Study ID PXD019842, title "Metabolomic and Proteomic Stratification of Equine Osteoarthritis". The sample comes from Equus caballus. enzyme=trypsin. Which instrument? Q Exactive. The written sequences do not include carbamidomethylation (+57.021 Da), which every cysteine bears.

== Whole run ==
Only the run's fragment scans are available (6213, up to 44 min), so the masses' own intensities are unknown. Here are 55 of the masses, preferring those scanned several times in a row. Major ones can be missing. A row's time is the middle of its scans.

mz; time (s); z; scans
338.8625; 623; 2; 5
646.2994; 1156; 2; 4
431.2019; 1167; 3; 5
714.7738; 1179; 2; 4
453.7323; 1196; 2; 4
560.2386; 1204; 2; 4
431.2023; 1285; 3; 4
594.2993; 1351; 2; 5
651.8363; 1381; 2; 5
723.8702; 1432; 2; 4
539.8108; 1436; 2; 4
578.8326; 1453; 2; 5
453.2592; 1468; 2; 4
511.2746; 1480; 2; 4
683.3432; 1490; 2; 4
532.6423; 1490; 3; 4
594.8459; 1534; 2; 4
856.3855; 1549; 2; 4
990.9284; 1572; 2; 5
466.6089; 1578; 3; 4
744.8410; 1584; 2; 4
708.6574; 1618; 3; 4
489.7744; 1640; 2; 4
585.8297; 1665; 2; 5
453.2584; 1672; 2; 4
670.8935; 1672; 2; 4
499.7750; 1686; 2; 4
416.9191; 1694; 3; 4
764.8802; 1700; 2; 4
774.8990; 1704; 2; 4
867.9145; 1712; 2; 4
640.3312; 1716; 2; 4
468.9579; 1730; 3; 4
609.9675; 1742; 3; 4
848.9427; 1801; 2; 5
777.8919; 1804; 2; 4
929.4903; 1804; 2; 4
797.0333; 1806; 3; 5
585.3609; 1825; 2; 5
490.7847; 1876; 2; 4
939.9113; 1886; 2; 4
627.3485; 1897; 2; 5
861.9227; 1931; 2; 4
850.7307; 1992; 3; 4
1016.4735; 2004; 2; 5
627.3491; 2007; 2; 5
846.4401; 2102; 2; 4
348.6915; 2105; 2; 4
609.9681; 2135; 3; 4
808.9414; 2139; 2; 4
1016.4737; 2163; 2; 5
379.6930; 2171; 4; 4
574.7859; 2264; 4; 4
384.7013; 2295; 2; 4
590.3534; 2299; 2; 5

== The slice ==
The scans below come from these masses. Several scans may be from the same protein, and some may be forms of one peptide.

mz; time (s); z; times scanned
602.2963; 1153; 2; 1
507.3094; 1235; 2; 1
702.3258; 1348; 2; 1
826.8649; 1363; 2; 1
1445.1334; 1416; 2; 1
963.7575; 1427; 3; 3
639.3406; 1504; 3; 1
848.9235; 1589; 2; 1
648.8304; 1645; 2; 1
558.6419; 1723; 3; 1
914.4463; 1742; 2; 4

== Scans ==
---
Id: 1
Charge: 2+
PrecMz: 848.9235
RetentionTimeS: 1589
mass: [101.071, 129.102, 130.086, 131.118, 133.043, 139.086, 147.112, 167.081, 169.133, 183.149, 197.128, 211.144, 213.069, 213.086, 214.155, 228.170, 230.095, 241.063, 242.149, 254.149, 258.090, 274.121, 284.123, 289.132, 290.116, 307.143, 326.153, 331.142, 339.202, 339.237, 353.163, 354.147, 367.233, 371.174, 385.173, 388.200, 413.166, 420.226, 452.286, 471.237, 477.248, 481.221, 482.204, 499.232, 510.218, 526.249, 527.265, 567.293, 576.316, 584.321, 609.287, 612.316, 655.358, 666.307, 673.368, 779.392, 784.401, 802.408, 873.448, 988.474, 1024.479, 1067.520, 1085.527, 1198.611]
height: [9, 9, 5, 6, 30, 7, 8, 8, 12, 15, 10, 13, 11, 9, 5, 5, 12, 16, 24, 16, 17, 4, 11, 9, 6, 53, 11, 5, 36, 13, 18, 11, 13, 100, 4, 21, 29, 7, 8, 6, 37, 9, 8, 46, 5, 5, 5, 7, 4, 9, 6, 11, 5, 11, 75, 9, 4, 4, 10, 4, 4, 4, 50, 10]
Matched peaks:
147.112: y1
307.143: y2
420.226: y3
477.248: y4
576.316: y5
673.368: y6
802.408: y7
873.448: y8
988.474: y9
1085.527: y10
1198.611: y11
258.090: b2
371.174: b3
499.232: b4
612.316: b5
1024.479: b9
129.102: y1-H2O
130.086: y1-NH3
289.132: y2-H2O
290.116: y2-NH3
784.401: y7-H2O
1067.520: y10-H2O
353.163: b3-H2O
481.221: b4-H2O
482.204: b4-NH3
133.043: a1
230.095: a2
471.237: a4
584.321: a5
169.133: internal PV-CO
183.149: internal PL-CO
197.128: internal PV
211.144: internal PL
213.086: internal PD
214.155: internal LQ-CO
242.149: internal LQ
254.149: internal PVG
274.121: internal IC
284.123: internal PDA
331.142: internal GIC
339.202: internal PLQ
367.233: internal PVGI
413.166: internal PDAE
452.286: internal PLQL
510.218: internal PDAEP
527.265: internal PVGIC
609.287: internal PDAEPV
101.071: Imm-Q
Match: CPLQLPDAEPVGICK
Confidence: secure, 99%

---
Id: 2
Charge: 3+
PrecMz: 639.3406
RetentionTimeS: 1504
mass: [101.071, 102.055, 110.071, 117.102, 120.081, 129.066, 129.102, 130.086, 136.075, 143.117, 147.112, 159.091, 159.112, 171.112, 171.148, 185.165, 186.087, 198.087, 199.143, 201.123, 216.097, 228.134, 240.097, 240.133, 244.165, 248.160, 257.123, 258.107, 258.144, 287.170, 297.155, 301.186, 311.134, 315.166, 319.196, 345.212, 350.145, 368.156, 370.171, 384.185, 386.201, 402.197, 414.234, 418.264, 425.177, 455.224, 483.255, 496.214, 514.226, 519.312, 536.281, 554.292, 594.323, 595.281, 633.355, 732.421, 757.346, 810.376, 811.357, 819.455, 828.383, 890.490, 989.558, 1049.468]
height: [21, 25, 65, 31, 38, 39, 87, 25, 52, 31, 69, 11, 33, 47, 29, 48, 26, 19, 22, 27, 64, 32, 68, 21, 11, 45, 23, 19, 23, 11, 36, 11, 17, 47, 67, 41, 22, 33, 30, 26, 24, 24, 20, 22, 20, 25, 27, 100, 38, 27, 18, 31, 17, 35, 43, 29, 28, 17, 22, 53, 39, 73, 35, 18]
Matched peaks:
147.112: y1
248.160: y2
319.196: y3
418.264: y4
519.312: y5
633.355: y6
732.421: y7
819.455: y8
890.490: y9
989.558: y10
258.107: b2
514.226: b5
757.346: b8
828.383: b9
129.102: y1-H2O
130.086: y1-NH3
301.186: y3-H2O
201.123: y4-NH3²⁺
240.097: b2-H2O
311.134: b3-H2O
425.177: b4-H2O
496.214: b5-H2O
595.281: b6-H2O
810.376: b9-H2O
811.357: b9-NH3
102.055: a1
129.066: internal GA
143.117: internal AV-CO
171.112: internal AV
171.148: internal VV-CO
186.087: internal AN
198.087: internal NT-H2O
199.143: internal VV
216.097: internal NT
228.134: internal GAV
240.133: internal AVS-H2O
257.123: internal ANA
258.144: internal AVS
297.155: internal VNT-H2O
315.166: internal VNT
386.201: internal NTVA
402.197: internal SVNT
414.234: internal VNTV
101.071: Imm-Q
Match: EQANAVSGAVVASVNTVATK
Confidence: secure, 99%

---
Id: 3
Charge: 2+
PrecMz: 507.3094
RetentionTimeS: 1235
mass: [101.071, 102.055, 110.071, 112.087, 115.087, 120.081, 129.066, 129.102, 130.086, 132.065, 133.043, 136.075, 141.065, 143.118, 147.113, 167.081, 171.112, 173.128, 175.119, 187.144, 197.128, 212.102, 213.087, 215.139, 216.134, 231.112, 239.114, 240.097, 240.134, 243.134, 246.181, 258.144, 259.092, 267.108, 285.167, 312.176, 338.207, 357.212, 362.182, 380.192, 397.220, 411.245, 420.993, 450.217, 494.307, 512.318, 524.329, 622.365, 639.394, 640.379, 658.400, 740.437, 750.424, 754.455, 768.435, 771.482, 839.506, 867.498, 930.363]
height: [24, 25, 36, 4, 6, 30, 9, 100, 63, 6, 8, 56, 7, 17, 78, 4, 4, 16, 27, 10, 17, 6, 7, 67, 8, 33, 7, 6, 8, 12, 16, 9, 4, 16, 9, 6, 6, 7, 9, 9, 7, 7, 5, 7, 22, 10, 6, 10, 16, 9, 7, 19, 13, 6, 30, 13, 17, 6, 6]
Matched peaks:
147.113: y1
246.181: y2
658.400: y5
771.482: y6
243.134: b2
512.318: b4
640.379: b5
768.435: b6
867.498: b7
129.102: y1-H2O
130.086: y1-NH3
357.212: y3-NH3
754.455: y6-NH3
338.207: b3-H2O
494.307: b4-H2O
622.365: b5-H2O
312.176: b5-NH3²⁺
750.424: b6-H2O
102.055: a1
215.139: a2
740.437: a6
839.506: a7
285.167: internal RQ
101.071: Imm-Q
112.087: Imm-R-NH3
Match: ELLRQQVK
Confidence: secure, 99%

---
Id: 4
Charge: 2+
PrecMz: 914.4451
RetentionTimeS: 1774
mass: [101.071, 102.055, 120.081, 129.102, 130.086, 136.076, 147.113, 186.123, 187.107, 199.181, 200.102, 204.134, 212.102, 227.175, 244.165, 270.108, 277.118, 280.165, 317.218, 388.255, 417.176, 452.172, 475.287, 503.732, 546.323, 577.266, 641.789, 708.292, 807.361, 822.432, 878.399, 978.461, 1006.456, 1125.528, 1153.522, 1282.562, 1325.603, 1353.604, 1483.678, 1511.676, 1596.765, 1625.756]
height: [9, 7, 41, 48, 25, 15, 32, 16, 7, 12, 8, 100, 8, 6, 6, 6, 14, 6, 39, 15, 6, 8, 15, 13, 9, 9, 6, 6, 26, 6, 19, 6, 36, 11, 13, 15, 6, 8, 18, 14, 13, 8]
Matched peaks:
147.113: y1
204.134: y2
317.218: y3
388.255: y4
475.287: y5
546.323: y6
822.432: y8
708.292: b6
807.361: b7
878.399: b8
1006.456: b9
503.732: b9²⁺
1153.522: b10
577.266: b10²⁺
1282.562: b11
641.789: b11²⁺
1353.604: b12
1511.676: b14
129.102: y1-H2O
130.086: y1-NH3
186.123: y2-H2O
187.107: y2-NH3
978.461: a9
1125.528: a10
1325.603: a12
1483.678: a14
200.102: internal AQ
277.118: internal FE
101.071: Imm-Q
102.055: Imm-E
120.081: Imm-F
136.076: Imm-Y
Match: DSGREYVAQFEASALGK
Confidence: secure, 99%

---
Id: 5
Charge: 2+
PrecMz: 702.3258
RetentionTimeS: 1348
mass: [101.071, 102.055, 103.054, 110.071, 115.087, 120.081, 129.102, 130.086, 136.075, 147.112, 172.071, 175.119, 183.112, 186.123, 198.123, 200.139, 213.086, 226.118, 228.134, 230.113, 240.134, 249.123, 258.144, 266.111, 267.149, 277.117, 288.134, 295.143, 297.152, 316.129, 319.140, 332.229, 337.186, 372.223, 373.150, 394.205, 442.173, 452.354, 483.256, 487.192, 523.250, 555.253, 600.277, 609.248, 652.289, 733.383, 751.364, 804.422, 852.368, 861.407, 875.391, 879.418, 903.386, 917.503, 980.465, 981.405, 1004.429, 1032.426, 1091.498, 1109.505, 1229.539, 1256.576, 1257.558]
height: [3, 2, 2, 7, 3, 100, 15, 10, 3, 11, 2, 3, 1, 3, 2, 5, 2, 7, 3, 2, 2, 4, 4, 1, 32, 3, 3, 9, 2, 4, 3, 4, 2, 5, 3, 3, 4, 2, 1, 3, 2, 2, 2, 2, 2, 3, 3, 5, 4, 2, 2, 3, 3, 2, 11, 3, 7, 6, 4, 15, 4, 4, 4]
Matched peaks:
147.112: y1
372.223: y3
523.250: y4
652.289: y5
751.364: y6
879.418: y7
980.465: y8
1109.505: y9
555.253: y9²⁺
1256.576: y10
295.143: b2
1032.426: b8
129.102: y1-H2O
130.086: y1-NH3
258.144: y2-NH3
861.407: y7-H2O
1091.498: y9-H2O
267.149: a2
1004.429: a8
198.123: internal PQ-CO
200.139: internal QV-CO
226.118: internal PQ
228.134: internal QV
230.113: internal TQ
249.123: internal FE-CO
277.117: internal FE
101.071: Imm-Q
102.055: Imm-E
120.081: Imm-F
Match: FFETQVEEPQK + a sodium ion in place of a proton (+21.982 Da) (site open)
Confidence: probable, 90%

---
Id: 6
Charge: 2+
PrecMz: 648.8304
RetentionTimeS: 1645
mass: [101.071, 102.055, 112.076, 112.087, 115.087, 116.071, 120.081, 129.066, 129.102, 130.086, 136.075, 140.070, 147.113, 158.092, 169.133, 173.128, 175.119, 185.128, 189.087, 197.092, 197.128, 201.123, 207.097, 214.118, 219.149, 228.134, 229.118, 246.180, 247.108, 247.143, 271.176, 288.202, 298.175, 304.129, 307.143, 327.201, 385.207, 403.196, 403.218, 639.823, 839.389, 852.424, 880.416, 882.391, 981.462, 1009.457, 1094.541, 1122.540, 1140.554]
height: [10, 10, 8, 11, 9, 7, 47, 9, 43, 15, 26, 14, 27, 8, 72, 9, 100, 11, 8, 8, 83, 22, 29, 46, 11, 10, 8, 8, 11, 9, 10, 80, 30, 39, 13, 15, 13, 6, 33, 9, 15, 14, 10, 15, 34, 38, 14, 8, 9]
Matched peaks:
175.119: y1
288.202: y2
214.118: b2
327.201: b3
880.416: b8
1009.457: b9
1122.540: b10
158.092: y1-NH3
271.176: y2-NH3
882.391: y7-NH3
197.092: b2-NH3
852.424: a8
981.462: a9
1094.541: a10
639.823: prec-H2O²⁺
403.196: internal APFS
102.055: Imm-E
112.087: Imm-R-NH3
120.081: Imm-F
Match: VNLAPFSEELR and a sodium ion in place of a proton (+21.982 Da), position not fixed by the fragments
Confidence: probable, 90%

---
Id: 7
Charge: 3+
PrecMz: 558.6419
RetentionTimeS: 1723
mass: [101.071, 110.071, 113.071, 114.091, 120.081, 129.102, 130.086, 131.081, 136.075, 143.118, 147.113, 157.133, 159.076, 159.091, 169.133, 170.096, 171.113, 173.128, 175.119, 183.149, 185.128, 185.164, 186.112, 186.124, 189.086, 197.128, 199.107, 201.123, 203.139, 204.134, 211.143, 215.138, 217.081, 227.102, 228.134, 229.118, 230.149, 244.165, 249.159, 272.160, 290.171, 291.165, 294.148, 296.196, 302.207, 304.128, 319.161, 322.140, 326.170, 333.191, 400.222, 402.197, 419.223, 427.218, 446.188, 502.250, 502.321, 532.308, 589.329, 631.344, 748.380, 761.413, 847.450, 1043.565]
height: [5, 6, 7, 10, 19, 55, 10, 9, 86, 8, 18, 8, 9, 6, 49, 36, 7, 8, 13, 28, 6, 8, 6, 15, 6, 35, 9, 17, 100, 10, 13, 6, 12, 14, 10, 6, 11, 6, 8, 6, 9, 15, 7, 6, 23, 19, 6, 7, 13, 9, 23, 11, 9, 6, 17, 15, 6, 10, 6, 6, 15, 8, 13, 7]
Matched peaks:
147.113: y1
204.134: y2
291.165: y3
419.223: y4
532.308: y5
748.380: y7
847.450: y8
1043.565: y10
159.076: b2
322.140: b3
631.344: b6
129.102: y1-H2O
130.086: y1-NH3
186.124: y2-H2O
402.197: y4-NH3
304.128: b3-H2O
131.081: a2
294.148: a3
296.196: internal VPV
101.071: Imm-Q
136.075: Imm-Y
Match: GTYIPVPVVSELQSGK
Confidence: secure, 99%

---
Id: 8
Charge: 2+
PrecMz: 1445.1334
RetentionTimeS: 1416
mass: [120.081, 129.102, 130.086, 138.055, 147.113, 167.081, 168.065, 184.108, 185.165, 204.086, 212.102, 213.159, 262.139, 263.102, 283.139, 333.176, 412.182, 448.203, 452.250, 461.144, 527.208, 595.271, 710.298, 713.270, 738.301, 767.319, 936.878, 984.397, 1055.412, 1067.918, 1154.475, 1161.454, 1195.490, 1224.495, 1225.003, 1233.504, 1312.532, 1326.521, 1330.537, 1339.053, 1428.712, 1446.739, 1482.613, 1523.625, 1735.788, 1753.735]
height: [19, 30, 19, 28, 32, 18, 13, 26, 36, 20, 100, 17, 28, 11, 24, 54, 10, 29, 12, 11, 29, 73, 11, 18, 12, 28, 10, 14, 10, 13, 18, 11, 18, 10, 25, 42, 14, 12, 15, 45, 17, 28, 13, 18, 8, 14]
Matched peaks:
147.113: y1
262.139: y2
333.176: y3
448.203: y4
595.271: y5
710.298: y6
767.319: y7
1055.412: y9
1154.475: y10
1326.521: y12
1482.613: y14
1753.735: y16
1233.504: y23²⁺
1339.053: y25²⁺
213.159: b2
1735.788: b17
129.102: y1-H2O
130.086: y1-NH3
1224.495: y23-H2O²⁺
1225.003: y23-NH3²⁺
1330.537: y25-NH3²⁺
185.165: a2
184.108: internal PN-CO
212.102: internal PN
263.102: internal DF
283.139: internal PGQ
412.182: internal PGQE
461.144: internal CQGD
527.208: internal PGQED
120.081: Imm-F
Match: LVPNPGQEDADRDGVGDVCQGDFDADK
Confidence: secure, 99%

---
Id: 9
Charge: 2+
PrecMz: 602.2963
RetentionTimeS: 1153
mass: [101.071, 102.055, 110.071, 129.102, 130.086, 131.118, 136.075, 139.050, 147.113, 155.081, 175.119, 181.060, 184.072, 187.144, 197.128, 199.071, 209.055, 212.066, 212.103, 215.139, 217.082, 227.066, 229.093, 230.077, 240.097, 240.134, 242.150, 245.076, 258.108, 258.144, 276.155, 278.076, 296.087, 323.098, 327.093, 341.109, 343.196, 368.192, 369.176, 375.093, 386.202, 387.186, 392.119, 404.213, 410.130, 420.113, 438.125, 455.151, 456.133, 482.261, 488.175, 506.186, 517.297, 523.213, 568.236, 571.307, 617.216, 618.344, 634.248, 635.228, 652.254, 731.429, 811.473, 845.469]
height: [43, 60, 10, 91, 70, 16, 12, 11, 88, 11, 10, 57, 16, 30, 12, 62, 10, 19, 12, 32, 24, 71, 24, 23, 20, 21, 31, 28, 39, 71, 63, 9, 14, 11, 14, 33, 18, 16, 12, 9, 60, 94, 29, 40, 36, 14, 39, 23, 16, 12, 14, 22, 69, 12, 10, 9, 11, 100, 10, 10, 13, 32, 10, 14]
Matched peaks:
147.113: y1
276.155: y2
404.213: y3
517.297: y4
618.344: y5
731.429: y6
845.469: y7
245.076: b2
129.102: y1-H2O
130.086: y1-NH3
258.144: y2-H2O
386.202: y3-H2O
387.186: y3-NH3
227.066: b2-H2O
341.109: b3-H2O
455.151: b4-H2O
456.133: b4-NH3
568.236: b5-H2O
102.055: a1
217.082: a2
187.144: internal LT-CO
197.128: internal LT-H2O
215.139: internal LT
229.093: internal NN
230.077: internal DN
240.097: internal QE-H2O
242.150: internal LQ
258.108: internal QE
343.196: internal TLQ
101.071: Imm-Q
Match: EDNNLTLQEK
Confidence: secure, 99%

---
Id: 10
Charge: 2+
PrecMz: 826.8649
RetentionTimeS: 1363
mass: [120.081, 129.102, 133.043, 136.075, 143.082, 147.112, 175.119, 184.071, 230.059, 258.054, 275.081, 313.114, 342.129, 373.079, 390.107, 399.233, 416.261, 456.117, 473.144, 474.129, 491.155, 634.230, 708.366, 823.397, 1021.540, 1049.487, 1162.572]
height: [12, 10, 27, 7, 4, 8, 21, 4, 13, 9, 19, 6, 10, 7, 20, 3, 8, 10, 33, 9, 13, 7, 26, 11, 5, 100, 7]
Matched peaks:
175.119: y1
416.261: y3
708.366: y5
823.397: y6
1049.487: y8
1162.572: y9
275.081: b2
390.107: b3
491.155: b4
399.233: y3-NH3
258.054: b2-NH3
373.079: b3-NH3
473.144: b4-H2O
474.129: b4-NH3
133.043: a1
342.129: internal PED
634.230: internal PEDYE
136.075: Imm-Y
Match: CNDTIPEDYEIQR
Confidence: secure, 99%

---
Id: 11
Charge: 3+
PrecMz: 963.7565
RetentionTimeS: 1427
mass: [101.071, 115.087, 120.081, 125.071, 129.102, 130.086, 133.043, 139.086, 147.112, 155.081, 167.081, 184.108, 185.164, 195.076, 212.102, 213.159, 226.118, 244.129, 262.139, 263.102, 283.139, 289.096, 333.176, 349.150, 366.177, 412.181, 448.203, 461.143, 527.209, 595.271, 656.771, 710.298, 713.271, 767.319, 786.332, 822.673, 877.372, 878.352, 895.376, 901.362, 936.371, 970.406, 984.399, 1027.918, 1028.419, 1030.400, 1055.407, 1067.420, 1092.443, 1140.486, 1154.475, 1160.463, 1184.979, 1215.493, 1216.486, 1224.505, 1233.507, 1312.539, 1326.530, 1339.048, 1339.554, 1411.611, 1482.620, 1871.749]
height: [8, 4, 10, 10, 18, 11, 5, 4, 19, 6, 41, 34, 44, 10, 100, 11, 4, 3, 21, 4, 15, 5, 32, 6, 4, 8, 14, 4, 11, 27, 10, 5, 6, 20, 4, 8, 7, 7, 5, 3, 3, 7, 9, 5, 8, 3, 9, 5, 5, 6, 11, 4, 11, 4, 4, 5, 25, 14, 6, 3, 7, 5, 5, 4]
The same neutral mass as scan 8, in a different charge state and at about the same time. Recurring here: scan 8's y6, y7, y9, y10, y12, y14, y23²⁺ and y25²⁺.
Matched peaks:
147.112: y1
262.139: y2
333.176: y3
448.203: y4
595.271: y5
710.298: y6
767.319: y7
895.376: y8
1055.407: y9
1154.475: y10
1326.530: y12
1482.620: y14
877.372: y16²⁺
970.406: y18²⁺
1027.918: y19²⁺
1092.443: y20²⁺
1184.979: y22²⁺
1233.507: y23²⁺
1339.048: y25²⁺
213.159: b2
129.102: y1-H2O
130.086: y1-NH3
244.129: y2-H2O
878.352: y8-NH3
1224.505: y23-H2O²⁺
185.164: a2
155.081: internal PG
184.108: internal PN-CO
212.102: internal PN
263.102: internal DF
283.139: internal PGQ
289.096: internal CQ
366.177: internal PNPG
412.181: internal PGQE
461.143: internal CQGD
527.209: internal PGQED
101.071: Imm-Q
120.081: Imm-F
133.043: Imm-C(cam)
1028.419: y19²⁺ isotope
1339.554: y25²⁺ isotope
Match: LVPNPGQEDADRDGVGDVCQGDFDADK
Confidence: secure, 99%

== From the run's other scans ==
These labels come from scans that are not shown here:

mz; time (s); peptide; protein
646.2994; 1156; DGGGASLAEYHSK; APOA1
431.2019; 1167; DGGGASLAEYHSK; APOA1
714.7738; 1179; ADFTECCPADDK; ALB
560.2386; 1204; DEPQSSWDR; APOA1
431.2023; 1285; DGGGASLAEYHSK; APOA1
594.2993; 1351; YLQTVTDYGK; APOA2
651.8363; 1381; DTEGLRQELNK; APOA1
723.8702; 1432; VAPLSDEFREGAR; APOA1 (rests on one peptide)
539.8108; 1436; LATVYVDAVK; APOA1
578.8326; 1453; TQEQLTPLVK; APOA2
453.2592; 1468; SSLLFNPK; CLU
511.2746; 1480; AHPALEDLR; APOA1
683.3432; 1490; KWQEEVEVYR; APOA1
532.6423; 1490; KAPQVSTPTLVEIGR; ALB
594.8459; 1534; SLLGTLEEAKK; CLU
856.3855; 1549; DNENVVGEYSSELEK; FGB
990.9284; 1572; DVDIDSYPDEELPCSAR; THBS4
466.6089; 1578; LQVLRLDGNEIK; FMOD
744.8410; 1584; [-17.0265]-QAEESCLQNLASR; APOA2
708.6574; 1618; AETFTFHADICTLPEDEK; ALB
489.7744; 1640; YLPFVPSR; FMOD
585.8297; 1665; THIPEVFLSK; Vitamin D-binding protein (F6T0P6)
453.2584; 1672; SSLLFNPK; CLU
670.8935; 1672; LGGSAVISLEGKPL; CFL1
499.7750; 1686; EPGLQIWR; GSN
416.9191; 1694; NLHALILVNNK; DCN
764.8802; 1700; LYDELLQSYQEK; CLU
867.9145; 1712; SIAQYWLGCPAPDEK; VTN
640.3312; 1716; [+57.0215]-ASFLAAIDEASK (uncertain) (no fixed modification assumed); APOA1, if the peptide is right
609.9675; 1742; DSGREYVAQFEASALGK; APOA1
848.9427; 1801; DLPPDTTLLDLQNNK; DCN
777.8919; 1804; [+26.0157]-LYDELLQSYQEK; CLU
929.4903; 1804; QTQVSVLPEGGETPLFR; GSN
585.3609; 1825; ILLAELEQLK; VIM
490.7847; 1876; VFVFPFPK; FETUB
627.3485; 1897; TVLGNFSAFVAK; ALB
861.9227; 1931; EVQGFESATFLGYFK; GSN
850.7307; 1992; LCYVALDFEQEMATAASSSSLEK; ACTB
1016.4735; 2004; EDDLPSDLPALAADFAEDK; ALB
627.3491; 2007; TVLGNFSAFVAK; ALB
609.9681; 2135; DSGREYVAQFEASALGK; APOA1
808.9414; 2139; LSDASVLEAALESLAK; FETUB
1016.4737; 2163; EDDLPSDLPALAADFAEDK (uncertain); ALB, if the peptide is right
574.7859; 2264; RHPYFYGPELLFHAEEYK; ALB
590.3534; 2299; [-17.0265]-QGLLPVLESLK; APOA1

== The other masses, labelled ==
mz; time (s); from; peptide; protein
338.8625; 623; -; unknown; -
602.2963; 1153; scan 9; EDNNLTLQEK; IQGAP1
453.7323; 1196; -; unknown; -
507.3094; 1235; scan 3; ELLRQQVK; COMP
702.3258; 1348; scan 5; FFETQVEEPQK with a sodium ion in place of a proton (+21.982 Da); the site is not settled; FETUB
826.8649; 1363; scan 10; CNDTIPEDYEIQR; COMP
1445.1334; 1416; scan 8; LVPNPGQEDADRDGVGDVCQGDFDADK; COMP
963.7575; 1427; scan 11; LVPNPGQEDADRDGVGDVCQGDFDADK; COMP
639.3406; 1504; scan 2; EQANAVSGAVVASVNTVATK; SNCG
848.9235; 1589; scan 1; CPLQLPDAEPVGICK; FETUB
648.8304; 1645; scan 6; VNLAPFSEELR, carrying a sodium ion in place of a proton (+21.982 Da) at an undetermined site; APOA1
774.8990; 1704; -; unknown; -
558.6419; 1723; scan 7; GTYIPVPVVSELQSGK; F13A1
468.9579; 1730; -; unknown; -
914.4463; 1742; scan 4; DSGREYVAQFEASALGK; APOA1
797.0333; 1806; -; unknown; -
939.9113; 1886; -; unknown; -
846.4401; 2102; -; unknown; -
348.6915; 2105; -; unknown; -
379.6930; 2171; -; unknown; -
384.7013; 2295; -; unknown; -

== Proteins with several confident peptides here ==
- Scans 1 and 5: 2 peptides of Fetuin B (FETUB, F6RRV1). These scans cover residues 230-244 and 262-272 of its 371 residues.
- Scans 3, 8, 10 and 11: 3 peptides of Cartilage oligomeric matrix protein (COMP, F6U3D3). These scans cover residues 55-62, 490-516 and 745-757 of its 761 residues.
- Scans 4 and 6: 2 peptides of Apolipoprotein A-I (APOA1, A0A9L0RR06). These scans cover residues 47-63 and 169-179 of its 251 residues.